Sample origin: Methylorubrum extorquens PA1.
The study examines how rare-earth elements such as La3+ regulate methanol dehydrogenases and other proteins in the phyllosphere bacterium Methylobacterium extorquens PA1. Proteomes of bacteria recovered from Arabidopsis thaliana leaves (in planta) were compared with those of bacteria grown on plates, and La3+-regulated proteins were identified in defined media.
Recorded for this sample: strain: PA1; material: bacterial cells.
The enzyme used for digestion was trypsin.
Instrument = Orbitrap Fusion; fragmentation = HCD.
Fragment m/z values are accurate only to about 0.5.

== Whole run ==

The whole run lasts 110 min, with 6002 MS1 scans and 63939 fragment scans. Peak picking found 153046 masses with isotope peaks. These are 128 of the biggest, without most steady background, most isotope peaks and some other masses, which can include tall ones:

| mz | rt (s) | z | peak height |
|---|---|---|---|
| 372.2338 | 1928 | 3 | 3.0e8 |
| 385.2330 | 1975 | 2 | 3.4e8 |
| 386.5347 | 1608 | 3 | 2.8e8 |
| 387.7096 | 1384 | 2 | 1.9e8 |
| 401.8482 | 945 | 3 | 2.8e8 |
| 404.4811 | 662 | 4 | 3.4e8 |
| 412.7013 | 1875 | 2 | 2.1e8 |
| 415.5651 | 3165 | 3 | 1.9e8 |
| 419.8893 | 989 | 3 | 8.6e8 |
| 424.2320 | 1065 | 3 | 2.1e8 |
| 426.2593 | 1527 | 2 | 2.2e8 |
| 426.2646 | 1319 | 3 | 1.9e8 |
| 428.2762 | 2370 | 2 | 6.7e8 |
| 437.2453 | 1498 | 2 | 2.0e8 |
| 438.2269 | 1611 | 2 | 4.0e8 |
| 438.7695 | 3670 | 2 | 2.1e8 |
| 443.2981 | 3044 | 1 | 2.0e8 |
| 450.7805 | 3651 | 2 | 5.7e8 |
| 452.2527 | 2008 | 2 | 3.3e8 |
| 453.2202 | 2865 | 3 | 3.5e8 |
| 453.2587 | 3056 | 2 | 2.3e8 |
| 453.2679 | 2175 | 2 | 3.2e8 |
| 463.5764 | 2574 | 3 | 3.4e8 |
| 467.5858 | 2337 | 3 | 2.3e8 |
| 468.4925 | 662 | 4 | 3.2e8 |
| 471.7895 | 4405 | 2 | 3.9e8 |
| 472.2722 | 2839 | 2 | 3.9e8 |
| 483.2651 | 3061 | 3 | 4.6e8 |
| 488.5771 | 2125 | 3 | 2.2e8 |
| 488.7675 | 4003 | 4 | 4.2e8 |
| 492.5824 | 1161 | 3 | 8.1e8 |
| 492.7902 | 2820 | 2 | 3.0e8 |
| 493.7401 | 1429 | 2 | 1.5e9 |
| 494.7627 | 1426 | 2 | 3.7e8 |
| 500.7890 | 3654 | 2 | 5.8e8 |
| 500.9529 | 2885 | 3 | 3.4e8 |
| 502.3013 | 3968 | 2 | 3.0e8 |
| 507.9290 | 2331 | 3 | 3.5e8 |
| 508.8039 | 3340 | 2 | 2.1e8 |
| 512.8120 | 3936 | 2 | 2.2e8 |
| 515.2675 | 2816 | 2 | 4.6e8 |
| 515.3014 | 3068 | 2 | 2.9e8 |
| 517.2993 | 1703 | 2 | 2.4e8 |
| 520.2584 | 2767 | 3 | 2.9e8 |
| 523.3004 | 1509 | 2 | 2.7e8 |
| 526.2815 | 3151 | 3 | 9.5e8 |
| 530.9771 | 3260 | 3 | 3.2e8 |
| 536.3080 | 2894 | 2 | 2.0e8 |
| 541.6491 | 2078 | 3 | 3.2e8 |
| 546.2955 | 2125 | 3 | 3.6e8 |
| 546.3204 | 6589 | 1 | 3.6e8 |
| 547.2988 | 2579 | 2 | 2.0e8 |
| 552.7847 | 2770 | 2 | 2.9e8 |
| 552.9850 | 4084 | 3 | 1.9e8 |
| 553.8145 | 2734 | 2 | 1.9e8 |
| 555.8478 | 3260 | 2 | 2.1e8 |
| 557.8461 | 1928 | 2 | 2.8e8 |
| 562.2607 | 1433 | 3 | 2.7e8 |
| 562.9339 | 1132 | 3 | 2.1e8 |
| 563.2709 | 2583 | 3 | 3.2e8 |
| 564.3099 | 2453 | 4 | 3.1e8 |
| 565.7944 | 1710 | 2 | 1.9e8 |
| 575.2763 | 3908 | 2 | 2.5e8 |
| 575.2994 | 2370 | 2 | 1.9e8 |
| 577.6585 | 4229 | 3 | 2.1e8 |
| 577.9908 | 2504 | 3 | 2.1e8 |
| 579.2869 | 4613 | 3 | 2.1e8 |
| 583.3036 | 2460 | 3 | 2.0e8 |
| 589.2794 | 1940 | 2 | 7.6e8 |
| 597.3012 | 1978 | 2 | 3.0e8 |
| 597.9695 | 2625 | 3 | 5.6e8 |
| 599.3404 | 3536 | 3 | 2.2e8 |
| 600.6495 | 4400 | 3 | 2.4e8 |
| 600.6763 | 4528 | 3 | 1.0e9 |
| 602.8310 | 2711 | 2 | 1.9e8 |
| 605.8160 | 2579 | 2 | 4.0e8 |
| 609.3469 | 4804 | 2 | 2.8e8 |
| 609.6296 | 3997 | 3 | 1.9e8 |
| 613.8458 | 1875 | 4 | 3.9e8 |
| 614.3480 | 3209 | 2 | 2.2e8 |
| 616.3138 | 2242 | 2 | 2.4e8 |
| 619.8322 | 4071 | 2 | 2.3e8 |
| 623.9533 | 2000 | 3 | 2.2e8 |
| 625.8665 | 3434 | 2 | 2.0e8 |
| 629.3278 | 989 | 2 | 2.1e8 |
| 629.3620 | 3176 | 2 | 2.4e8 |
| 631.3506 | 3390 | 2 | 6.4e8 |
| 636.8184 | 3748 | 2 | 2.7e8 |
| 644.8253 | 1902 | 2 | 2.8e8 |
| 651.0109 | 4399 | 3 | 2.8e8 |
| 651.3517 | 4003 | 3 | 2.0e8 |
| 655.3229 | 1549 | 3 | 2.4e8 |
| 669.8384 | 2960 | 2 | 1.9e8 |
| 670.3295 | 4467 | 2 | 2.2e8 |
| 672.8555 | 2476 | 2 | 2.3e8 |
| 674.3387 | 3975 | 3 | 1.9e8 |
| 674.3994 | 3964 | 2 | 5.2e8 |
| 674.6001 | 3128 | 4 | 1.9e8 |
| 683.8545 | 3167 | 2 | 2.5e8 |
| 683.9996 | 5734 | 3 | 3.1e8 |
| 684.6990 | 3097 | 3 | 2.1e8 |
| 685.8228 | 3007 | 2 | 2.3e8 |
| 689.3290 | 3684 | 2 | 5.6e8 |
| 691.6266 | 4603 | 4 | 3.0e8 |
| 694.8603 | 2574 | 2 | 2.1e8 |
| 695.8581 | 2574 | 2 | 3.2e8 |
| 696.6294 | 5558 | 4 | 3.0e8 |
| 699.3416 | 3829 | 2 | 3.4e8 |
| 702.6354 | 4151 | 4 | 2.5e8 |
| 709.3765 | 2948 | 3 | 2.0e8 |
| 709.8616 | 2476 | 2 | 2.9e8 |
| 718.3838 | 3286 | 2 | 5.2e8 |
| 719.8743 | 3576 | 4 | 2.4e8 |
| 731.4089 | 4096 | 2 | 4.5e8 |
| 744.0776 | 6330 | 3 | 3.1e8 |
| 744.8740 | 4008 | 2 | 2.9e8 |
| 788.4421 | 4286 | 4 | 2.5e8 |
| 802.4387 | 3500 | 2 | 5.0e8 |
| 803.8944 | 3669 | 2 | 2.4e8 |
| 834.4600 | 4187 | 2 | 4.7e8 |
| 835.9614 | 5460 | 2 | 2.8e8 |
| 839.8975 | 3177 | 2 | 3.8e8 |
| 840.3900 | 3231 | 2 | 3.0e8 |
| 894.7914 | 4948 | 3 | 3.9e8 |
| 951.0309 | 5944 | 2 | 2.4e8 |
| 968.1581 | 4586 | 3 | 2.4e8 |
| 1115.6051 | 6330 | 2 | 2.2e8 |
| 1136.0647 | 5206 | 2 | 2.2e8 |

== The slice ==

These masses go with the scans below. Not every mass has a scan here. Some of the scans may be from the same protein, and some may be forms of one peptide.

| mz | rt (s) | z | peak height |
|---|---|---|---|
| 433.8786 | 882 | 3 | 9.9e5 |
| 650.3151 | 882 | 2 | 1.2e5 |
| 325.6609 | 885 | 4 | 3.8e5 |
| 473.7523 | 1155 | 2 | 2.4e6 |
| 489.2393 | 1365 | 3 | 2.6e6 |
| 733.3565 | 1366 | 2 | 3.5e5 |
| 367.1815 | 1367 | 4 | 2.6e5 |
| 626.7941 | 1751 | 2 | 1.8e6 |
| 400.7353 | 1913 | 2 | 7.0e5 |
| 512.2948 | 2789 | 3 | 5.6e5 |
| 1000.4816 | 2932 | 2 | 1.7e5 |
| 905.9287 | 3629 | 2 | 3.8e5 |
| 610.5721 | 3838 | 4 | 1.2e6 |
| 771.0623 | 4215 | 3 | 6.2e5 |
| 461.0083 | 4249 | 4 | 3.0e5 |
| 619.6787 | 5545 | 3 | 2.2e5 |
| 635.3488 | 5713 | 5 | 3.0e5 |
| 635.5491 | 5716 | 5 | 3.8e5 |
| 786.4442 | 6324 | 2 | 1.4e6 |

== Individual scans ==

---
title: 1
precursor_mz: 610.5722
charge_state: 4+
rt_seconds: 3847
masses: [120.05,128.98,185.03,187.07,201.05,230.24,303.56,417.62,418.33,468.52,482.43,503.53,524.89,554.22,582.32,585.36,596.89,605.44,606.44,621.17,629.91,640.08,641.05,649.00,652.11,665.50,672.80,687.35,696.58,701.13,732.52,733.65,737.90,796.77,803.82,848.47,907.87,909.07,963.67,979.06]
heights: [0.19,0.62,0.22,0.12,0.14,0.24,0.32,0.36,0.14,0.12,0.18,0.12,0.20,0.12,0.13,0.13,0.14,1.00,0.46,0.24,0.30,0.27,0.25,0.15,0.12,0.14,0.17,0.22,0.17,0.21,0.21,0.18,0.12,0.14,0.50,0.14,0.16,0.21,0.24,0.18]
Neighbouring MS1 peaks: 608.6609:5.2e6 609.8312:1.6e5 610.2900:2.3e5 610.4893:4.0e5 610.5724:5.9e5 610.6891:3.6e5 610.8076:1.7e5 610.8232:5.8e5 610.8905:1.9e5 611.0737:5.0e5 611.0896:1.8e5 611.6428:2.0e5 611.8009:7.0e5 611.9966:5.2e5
Peak labels:
m/z 120.05: imm(F)
m/z 303.56: y4²⁺
m/z 417.62: y6²⁺
m/z 524.89: y8²⁺
m/z 582.32: b11²⁺
m/z 605.44: y4
m/z 606.44: y4 iso1
m/z 640.08: b12²⁺
m/z 687.35: b13-H2O²⁺
m/z 696.58: b13²⁺
m/z 803.82: b15²⁺
m/z 907.87: y15²⁺
m/z 909.07: b17-H2O²⁺
Assignment: KLLEAAAEAHEDLVDTKPFWR [strong]

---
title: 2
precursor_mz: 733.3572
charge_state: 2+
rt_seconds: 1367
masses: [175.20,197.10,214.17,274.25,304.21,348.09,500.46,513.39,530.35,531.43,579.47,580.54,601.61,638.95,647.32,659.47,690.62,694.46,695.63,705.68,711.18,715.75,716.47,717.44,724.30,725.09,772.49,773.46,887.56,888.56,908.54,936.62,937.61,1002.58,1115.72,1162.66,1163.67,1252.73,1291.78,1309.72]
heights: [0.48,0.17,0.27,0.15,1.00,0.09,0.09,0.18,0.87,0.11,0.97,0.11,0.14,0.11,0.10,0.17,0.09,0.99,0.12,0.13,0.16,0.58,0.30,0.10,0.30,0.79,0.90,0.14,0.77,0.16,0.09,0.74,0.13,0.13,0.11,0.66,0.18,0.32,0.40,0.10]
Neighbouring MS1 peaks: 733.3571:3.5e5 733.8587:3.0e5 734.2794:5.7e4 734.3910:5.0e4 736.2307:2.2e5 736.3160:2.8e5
Peak labels:
m/z 175.20: y1
m/z 197.10: b2-NH3
m/z 214.17: b2
m/z 304.21: y2
m/z 513.39: y4-NH3
m/z 530.35: y4
m/z 531.43: y4 iso1
m/z 579.47: b5
m/z 580.54: b5 iso1
m/z 659.47: y5
m/z 694.46: b6
m/z 695.63: b6 iso1
m/z 724.30: p-H2O²⁺
m/z 772.49: y6
m/z 773.46: y6 iso1
m/z 887.56: y7
m/z 888.56: y7 iso1
m/z 908.54: a8
m/z 936.62: b8
m/z 937.61: b8 iso1
m/z 1002.58: y8
m/z 1115.72: y9
m/z 1162.66: b10
m/z 1163.67: b10 iso1
m/z 1252.73: y10
m/z 1291.78: b11
Assignment: GRHLDDLEPEER [very strong]

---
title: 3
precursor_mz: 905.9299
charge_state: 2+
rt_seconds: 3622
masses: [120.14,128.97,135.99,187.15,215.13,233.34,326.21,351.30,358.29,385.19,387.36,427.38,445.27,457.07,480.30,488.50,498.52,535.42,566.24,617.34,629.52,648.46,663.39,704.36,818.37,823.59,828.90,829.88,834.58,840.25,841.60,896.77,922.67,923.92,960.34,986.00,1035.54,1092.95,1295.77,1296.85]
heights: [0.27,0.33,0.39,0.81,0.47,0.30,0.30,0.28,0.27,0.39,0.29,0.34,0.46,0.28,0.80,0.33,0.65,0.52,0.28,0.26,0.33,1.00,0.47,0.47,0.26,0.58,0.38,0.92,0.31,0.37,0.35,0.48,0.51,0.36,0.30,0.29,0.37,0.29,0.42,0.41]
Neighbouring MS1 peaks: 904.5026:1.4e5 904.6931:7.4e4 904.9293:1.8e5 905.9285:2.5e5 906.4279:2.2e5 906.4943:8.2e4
Peak labels:
m/z 135.99: imm(Y)
m/z 187.15: a2
m/z 215.13: b2
m/z 326.21: b3-H2O
m/z 358.29: y3-NH3
m/z 427.38: b4-H2O
m/z 445.27: b4
m/z 648.46: y11²⁺
m/z 663.39: y6
m/z 823.59: y7
m/z 896.77: p-H2O²⁺
m/z 922.67: y8
m/z 1035.54: y9
m/z 1295.77: y11
m/z 1296.85: y11 iso1
Assignment: TIETAPYLVC(cam)AC(cam)GAER [strong]

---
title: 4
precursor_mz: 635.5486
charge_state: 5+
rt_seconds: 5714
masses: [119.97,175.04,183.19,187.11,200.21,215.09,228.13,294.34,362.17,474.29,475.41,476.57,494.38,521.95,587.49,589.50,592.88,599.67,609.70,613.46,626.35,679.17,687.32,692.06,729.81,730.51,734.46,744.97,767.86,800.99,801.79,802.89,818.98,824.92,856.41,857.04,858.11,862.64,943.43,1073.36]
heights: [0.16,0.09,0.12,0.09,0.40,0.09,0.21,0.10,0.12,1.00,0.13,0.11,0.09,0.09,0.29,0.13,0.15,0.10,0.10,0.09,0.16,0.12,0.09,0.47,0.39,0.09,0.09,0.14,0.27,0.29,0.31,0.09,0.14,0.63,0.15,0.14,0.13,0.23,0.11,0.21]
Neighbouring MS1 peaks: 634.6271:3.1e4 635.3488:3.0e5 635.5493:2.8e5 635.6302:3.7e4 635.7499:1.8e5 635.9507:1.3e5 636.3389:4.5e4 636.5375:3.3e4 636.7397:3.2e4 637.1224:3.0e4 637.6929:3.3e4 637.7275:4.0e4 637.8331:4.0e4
Peak labels:
m/z 119.97: imm(F)
m/z 175.04: y1
m/z 200.21: a2
m/z 228.13: b2
m/z 294.34: y5²⁺
m/z 474.29: y4
m/z 475.41: y4 iso1
m/z 587.49: y5
m/z 589.50: b5
m/z 592.88: y15³⁺
m/z 599.67: y11²⁺ or b11²⁺
m/z 692.06: y18³⁺ or b18³⁺
m/z 729.81: y19³⁺
m/z 800.99: y21³⁺
m/z 824.92: y22³⁺
m/z 856.41: y8 or b8-H2O
Assignment: NLDVFLATILPAERERHPDEVGLLGLER selected as M+1 [strong]

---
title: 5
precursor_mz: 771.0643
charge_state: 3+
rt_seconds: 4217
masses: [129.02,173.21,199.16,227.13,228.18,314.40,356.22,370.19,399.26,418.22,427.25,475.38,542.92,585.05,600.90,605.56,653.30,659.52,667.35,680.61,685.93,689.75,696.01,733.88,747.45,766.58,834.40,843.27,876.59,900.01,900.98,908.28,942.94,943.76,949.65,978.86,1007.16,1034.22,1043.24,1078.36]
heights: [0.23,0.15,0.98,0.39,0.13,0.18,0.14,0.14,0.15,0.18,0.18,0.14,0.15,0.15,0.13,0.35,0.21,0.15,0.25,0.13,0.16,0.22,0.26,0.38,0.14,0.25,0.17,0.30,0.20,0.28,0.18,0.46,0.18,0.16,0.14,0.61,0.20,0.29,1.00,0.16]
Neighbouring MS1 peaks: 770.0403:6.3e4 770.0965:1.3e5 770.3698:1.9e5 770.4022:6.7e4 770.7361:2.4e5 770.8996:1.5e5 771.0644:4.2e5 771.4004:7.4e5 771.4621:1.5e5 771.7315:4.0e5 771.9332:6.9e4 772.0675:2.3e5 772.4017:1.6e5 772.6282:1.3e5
Peak labels:
m/z 199.16: a2
m/z 227.13: b2
m/z 356.22: b3
m/z 399.26: a4
m/z 427.25: b4
m/z 475.38: y7²⁺
m/z 605.56: y4 or y15³⁺
m/z 696.01: y18³⁺
m/z 834.40: y6
m/z 942.94: y16²⁺
m/z 949.65: y7
m/z 978.86: y17²⁺
m/z 1034.22: y18-H2O²⁺
m/z 1043.24: y18²⁺
Assignment: LLEAAAEAHEDLVDTKPFWR [strong]

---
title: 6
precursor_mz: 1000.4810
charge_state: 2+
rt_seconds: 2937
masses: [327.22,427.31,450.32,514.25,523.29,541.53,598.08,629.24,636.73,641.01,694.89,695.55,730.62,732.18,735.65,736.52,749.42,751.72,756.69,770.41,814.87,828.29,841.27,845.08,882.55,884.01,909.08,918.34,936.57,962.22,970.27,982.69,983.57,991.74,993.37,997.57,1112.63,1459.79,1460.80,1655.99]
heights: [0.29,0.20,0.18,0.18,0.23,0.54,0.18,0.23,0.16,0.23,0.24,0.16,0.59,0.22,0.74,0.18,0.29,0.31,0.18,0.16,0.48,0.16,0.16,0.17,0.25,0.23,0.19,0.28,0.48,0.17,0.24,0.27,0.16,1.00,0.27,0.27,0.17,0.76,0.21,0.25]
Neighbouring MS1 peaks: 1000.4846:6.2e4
Peak labels:
m/z 327.22: b3-H2O
m/z 523.29: b5-H2O
m/z 541.53: b5
m/z 730.62: y13²⁺
m/z 751.72: b7 or y7
m/z 882.55: y8
m/z 936.57: y17²⁺
m/z 991.74: p-H2O²⁺
m/z 997.57: y9
m/z 1112.63: y10
m/z 1459.79: y13
m/z 1655.99: y15
Assignment: KSEPVPLHDDMSAAEAFR [strong]

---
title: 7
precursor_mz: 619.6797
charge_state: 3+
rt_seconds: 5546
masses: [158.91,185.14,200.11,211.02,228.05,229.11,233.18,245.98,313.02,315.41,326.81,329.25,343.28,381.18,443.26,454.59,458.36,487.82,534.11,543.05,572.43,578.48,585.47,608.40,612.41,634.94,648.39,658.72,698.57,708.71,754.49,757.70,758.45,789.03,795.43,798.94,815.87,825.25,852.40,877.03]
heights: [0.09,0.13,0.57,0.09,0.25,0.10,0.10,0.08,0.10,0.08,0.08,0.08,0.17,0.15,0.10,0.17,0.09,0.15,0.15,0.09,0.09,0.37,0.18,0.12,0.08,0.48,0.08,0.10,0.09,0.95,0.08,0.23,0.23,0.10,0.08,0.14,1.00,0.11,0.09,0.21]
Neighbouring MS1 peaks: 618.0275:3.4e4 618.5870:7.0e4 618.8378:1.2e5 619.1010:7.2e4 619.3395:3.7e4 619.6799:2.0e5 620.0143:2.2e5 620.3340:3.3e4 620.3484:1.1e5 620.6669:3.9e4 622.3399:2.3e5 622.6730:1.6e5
Peak labels:
m/z 200.11: a2
m/z 228.05: b2
m/z 315.41: a3
m/z 343.28: b3
m/z 443.26: y3-NH3
m/z 543.05: y9²⁺
m/z 572.43: b5-NH3 or y4-NH3
m/z 578.48: y10²⁺
m/z 634.94: y11²⁺ or b12²⁺
m/z 708.71: y12²⁺
m/z 757.70: y6 or y13²⁺
m/z 815.87: y14²⁺
Assignment: NLDVFLATILPAERER [strong]

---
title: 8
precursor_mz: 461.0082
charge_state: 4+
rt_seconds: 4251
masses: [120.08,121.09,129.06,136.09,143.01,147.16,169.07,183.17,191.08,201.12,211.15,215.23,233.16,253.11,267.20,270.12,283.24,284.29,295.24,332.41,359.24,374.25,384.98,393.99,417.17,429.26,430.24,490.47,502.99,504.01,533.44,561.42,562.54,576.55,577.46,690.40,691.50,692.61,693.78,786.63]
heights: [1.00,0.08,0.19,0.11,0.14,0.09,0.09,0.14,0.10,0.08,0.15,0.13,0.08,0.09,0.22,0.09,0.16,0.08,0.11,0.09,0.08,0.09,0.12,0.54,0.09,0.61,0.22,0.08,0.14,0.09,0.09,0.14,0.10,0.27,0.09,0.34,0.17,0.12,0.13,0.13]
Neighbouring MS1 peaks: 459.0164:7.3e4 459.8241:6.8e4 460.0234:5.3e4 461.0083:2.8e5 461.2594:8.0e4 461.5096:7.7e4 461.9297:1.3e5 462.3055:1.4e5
Peak labels:
m/z 120.08: imm(F)
m/z 136.09: imm(Y)
m/z 147.16: y1
m/z 215.23: y4²⁺
m/z 270.12: b2
m/z 332.41: y3
m/z 393.99: y7²⁺
m/z 429.26: y4 or y8²⁺
m/z 490.47: b4
m/z 502.99: y9²⁺
m/z 533.44: a5
m/z 561.42: b5
m/z 576.55: y5 or y10²⁺
m/z 690.40: b6
m/z 691.50: b6 iso1
m/z 786.63: y7 or y14²⁺
Assignment: LRYGAEFFAPLFPGKK [very strong]

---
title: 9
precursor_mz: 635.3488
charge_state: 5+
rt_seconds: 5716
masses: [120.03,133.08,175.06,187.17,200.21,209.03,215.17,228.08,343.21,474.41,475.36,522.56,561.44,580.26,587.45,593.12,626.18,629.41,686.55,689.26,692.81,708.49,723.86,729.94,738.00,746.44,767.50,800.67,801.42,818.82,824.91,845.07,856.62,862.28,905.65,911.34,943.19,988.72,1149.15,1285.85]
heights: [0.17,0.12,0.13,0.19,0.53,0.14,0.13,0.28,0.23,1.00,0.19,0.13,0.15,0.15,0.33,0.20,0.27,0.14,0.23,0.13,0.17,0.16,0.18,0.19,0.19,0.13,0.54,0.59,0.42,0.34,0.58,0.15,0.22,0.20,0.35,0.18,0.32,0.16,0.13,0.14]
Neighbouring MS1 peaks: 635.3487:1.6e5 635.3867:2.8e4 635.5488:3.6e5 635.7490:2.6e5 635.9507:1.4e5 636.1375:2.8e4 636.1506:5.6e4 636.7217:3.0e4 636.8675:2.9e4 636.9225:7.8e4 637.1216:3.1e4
Peak labels:
m/z 120.03: imm(F)
m/z 175.06: y1
m/z 200.21: a2
m/z 228.08: b2
m/z 343.21: b3
m/z 474.41: y4
m/z 475.36: y4 iso1
m/z 587.45: y5
m/z 593.12: y15³⁺
m/z 767.50: y20³⁺
m/z 824.91: y22³⁺
m/z 856.62: y8
m/z 862.28: y23³⁺
m/z 911.34: y24³⁺ or b16-H2O²⁺
m/z 988.72: y17²⁺ or b17²⁺
Assignment: NLDVFLATILPAERERHPDEVGLLGLER [very strong]

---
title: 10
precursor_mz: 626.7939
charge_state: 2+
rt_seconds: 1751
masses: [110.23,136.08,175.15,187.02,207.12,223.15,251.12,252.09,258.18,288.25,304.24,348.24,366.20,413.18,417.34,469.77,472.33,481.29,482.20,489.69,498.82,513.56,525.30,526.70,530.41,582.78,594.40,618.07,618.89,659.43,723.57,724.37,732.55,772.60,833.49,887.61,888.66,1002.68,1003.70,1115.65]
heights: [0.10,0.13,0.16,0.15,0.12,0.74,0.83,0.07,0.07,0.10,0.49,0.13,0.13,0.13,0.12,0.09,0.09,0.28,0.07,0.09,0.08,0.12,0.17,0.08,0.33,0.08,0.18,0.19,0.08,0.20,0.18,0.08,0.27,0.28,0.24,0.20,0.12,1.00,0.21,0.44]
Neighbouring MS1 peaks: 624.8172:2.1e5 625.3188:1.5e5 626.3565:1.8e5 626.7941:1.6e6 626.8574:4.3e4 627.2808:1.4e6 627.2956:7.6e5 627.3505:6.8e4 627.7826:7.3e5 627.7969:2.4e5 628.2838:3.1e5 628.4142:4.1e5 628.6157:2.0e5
Against scan 2, the neutral mass is about 213.13 Da lighter. The peaks in common include scan 2's y1, y2, y4, y5, y6, y7, y8 and y9. Moved by the same mass: scan 2's b5 to 366.20 (b3 here), b6 to 481.29 (b4 here), b8 to 723.57 (b6 here).
Peak labels:
m/z 175.15: y1
m/z 223.15: a2
m/z 251.12: b2
m/z 304.24: y2
m/z 348.24: b3-H2O
m/z 366.20: b3
m/z 481.29: b4
m/z 482.20: b4 iso1
m/z 530.41: y4
m/z 594.40: b5
m/z 618.07: p-H2O²⁺
m/z 659.43: y5
m/z 723.57: b6
m/z 772.60: y6
m/z 887.61: y7
m/z 888.66: y7 iso1
m/z 1002.68: y8
m/z 1003.70: y8 iso1
m/z 1115.65: y9
Assignment: HLDDLEPEER [very strong]

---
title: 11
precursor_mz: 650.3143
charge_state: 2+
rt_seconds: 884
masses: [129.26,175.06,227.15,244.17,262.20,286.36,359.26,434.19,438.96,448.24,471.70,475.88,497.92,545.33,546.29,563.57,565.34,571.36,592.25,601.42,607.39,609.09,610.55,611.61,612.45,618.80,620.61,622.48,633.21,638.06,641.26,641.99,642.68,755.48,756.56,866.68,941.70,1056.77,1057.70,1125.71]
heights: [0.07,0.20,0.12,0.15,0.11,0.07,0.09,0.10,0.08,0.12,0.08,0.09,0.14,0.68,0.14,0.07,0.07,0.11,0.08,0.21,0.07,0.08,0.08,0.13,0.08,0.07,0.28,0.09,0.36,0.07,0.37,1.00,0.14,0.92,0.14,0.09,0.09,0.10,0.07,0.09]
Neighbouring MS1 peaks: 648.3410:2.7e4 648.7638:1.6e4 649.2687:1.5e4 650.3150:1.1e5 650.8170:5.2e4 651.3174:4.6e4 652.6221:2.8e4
Peak labels:
m/z 175.06: y1
m/z 227.15: b2-NH3
m/z 244.17: b2
m/z 359.26: b3
m/z 434.19: y3
m/z 471.70: y8²⁺
m/z 497.92: b9²⁺
m/z 545.33: b5
m/z 546.29: b5 iso1
m/z 563.57: b10²⁺
m/z 571.36: y4
m/z 641.26: p-H2O²⁺
m/z 755.48: y6
m/z 756.56: y6 iso1
m/z 866.68: b8
m/z 941.70: y8
m/z 1056.77: y9
m/z 1057.70: y9 iso1
m/z 1125.71: b10
Assignment: SRDADALHQMR [very strong]

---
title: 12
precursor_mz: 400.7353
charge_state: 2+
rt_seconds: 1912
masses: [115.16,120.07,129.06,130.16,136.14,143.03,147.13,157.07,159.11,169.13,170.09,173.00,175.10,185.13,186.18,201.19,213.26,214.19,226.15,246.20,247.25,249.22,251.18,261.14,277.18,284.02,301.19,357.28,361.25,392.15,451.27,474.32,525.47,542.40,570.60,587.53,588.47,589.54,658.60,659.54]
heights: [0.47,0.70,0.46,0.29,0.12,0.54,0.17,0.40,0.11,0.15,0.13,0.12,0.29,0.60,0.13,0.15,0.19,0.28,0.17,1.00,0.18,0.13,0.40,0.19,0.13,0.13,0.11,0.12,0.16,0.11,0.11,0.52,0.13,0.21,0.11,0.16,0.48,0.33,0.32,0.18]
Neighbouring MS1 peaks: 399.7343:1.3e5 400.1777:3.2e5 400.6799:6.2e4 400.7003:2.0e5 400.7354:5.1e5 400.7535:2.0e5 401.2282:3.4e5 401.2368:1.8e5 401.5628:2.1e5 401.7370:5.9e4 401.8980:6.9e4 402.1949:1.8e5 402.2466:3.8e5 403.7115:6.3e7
Peak labels:
m/z 115.16: a2
m/z 143.03: b2
m/z 157.07: y1-H2O
m/z 175.10: y1
m/z 214.19: b3
m/z 246.20: y2
m/z 361.25: y3
m/z 474.32: y4
m/z 587.53: y5
m/z 658.60: y6
m/z 659.54: y6 iso1
Assignment: AAALLDAR [very strong]

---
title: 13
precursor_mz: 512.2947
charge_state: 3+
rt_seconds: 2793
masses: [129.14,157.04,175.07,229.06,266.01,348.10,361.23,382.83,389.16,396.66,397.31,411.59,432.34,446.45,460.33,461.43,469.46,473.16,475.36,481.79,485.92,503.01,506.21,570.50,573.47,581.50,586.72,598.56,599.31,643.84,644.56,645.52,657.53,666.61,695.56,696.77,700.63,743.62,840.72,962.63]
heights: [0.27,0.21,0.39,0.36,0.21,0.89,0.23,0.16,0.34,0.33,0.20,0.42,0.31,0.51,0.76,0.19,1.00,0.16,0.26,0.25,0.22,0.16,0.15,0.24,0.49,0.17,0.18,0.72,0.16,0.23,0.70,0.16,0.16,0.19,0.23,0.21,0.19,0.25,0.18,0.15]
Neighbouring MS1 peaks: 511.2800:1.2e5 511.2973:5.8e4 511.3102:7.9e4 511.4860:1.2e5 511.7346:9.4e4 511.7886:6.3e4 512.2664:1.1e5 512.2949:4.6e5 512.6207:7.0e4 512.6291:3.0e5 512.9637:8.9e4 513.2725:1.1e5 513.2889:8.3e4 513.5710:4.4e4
Peak labels:
m/z 396.66: b7²⁺
m/z 446.45: b8²⁺
m/z 460.33: y4
m/z 461.43: y4 iso1
m/z 469.46: b4 or y9²⁺
m/z 473.16: b9-H2O²⁺
m/z 481.79: b9²⁺
m/z 570.50: a5
m/z 573.47: y5
m/z 581.50: b5-NH3
m/z 644.56: y6
m/z 645.52: y6 iso1
m/z 695.56: b6
m/z 743.62: y7
m/z 840.72: y8
m/z 962.63: b9
Assignment: LRAQEPPVALAVDR [very strong]

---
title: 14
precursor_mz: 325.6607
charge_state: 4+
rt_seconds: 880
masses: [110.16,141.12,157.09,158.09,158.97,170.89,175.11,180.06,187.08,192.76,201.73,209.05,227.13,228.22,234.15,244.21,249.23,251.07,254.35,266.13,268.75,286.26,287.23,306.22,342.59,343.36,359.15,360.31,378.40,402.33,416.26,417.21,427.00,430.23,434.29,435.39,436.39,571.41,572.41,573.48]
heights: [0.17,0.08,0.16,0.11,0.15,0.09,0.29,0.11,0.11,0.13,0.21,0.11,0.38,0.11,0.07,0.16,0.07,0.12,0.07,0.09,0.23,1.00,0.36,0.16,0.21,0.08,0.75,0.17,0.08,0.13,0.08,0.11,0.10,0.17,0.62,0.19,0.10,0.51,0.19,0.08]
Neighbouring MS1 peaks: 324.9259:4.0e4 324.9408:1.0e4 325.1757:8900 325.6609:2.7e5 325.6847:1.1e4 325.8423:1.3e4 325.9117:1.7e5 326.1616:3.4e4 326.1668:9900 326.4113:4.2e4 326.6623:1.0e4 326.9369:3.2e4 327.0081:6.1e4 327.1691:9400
Same neutral mass as scan 11, in a different charge state and at about the same time. Recurring here: scan 11's b2, b3, y1, y3 and y4.
Peak labels:
m/z 110.16: imm(H)
m/z 175.11: y1
m/z 227.13: b2-NH3
m/z 244.21: b2
m/z 286.26: y4²⁺
m/z 306.22: y2
m/z 359.15: b3
m/z 360.31: b3 iso1
m/z 378.40: y6²⁺
m/z 416.26: y3-H2O
m/z 417.21: y3-NH3
m/z 430.23: b4
m/z 434.29: y3
m/z 435.39: y3 iso1
m/z 571.41: y4
m/z 572.41: y4 iso1
Assignment: SRDADALHQMR [very strong]

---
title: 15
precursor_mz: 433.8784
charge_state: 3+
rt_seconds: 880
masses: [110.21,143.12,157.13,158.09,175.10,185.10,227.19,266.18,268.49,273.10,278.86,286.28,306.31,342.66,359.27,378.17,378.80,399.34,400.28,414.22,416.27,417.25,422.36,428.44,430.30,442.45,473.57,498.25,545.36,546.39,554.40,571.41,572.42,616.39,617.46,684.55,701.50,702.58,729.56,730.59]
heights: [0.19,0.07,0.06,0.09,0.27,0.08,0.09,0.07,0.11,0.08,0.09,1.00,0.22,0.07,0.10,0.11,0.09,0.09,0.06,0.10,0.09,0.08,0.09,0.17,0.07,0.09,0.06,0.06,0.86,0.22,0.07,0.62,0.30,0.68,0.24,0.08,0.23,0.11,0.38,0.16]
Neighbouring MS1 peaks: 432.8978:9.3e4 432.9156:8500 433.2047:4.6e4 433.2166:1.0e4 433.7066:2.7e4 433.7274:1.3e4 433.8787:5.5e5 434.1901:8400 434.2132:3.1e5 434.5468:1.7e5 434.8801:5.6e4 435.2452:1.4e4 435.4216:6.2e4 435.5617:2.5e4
Same neutral mass as scan 14, at another charge and at about the same time. Recurring here: scan 14's b3, b4, y1, y2, y4, y4²⁺ and y6²⁺.
Peak labels:
m/z 110.21: imm(H)
m/z 157.13: y1-H2O
m/z 175.10: y1
m/z 227.19: b2-NH3
m/z 273.10: b5²⁺
m/z 286.28: y4²⁺
m/z 306.31: y2
m/z 342.66: y5²⁺
m/z 359.27: b3
m/z 378.17: y6²⁺
m/z 416.27: y3-H2O
m/z 430.30: b4
m/z 545.36: b5
m/z 546.39: b5 iso1
m/z 571.41: y4
m/z 572.42: y4 iso1
m/z 616.39: b6
m/z 617.46: b6 iso1
m/z 684.55: y5
m/z 729.56: b7
m/z 730.59: b7 iso1
Assignment: SRDADALHQMR [very strong]

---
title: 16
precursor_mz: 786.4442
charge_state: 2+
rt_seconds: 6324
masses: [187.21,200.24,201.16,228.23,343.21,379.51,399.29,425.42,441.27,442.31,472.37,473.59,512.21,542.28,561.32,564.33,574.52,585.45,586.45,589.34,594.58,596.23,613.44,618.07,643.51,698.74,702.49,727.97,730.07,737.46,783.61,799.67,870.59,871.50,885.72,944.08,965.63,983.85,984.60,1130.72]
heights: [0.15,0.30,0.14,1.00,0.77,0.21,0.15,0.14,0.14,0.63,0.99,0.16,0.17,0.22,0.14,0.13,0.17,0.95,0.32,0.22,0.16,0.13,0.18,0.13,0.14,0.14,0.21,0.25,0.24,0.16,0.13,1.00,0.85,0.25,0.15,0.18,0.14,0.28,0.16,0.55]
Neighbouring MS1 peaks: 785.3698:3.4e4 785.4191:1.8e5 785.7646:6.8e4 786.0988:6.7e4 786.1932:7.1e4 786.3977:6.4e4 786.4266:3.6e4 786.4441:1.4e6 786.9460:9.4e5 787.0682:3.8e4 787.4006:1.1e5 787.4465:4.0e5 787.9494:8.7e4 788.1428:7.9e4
Peak labels:
m/z 200.24: a2
m/z 228.23: b2
m/z 343.21: b3
m/z 425.42: b4-NH3
m/z 442.31: b4
m/z 472.37: y4
m/z 561.32: a5
m/z 585.45: y5
m/z 586.45: y5 iso1
m/z 589.34: b5
m/z 702.49: b6
m/z 799.67: y7
m/z 870.59: y8
m/z 871.50: y8 iso1
m/z 965.63: y9-H2O
m/z 1130.72: y10
Assignment: NLDVFLATILPAER [very strong]

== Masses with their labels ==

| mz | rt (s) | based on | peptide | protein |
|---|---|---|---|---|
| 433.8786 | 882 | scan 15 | SRDADALHQMR | CYTH and CHAD domain-containing protein (A0AAX3WC75) |
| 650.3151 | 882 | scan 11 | SRDADALHQMR | CYTH and CHAD domain-containing protein (A0AAX3WC75) |
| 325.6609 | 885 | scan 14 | SRDADALHQMR | CYTH and CHAD domain-containing protein (A0AAX3WC75) |
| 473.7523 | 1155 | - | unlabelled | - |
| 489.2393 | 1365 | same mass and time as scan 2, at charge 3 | GRHLDDLEPEER | CYTH and CHAD domain-containing protein (A0AAX3WC75) |
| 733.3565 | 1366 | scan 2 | GRHLDDLEPEER | CYTH and CHAD domain-containing protein (A0AAX3WC75) |
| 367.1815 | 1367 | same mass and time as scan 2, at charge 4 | GRHLDDLEPEER | CYTH and CHAD domain-containing protein (A0AAX3WC75) |
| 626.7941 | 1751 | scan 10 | HLDDLEPEER | CYTH and CHAD domain-containing protein (A0AAX3WC75) |
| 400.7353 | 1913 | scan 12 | AAALLDAR | Chemotaxis protein CheW (A0AAX3W991) |
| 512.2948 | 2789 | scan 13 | LRAQEPPVALAVDR | Chemotaxis protein CheW (A0AAX3W991) |
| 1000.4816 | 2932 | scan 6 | KSEPVPLHDDMSAAEAFR | CYTH and CHAD domain-containing protein (A0AAX3WC75) |
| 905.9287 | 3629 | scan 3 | TIETAPYLVC(cam)AC(cam)GAER | Chemotaxis protein CheW (A0AAX3W991) |
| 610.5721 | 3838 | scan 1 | KLLEAAAEAHEDLVDTKPFWR | CYTH and CHAD domain-containing protein (A0AAX3WC75) |
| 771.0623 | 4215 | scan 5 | LLEAAAEAHEDLVDTKPFWR | CYTH and CHAD domain-containing protein (A0AAX3WC75) |
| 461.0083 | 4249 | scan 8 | LRYGAEFFAPLFPGKK | CYTH and CHAD domain-containing protein (A0AAX3WC75) |
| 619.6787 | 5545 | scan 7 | NLDVFLATILPAERER | CYTH and CHAD domain-containing protein (A0AAX3WC75) |
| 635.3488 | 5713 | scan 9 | NLDVFLATILPAERERHPDEVGLLGLER | CYTH and CHAD domain-containing protein (A0AAX3WC75) |
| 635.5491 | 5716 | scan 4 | NLDVFLATILPAERERHPDEVGLLGLER selected as M+1 | CYTH and CHAD domain-containing protein (A0AAX3WC75) |
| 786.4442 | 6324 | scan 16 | NLDVFLATILPAER | CYTH and CHAD domain-containing protein (A0AAX3WC75) |

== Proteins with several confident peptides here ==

- Scans 1, 2, 4, 5, 6, 7, 8, 9, 10, 11, 14, 15 and 16: 10 peptides of CYTH and CHAD domain-containing protein (KEC54_17085, A0AAX3WC75, Methylorubrum extorquens). These scans cover residues 207-224, 244-254, 295-322, 395-406, 416-431 and 492-512 of its 512 residues.
- Scans 3, 12 and 13: 3 peptides of Chemotaxis protein CheW (KEC54_15880, A0AAX3W991, Methylorubrum extorquens). These scans cover residues 15-22, 36-51 and 114-127 of its 185 residues.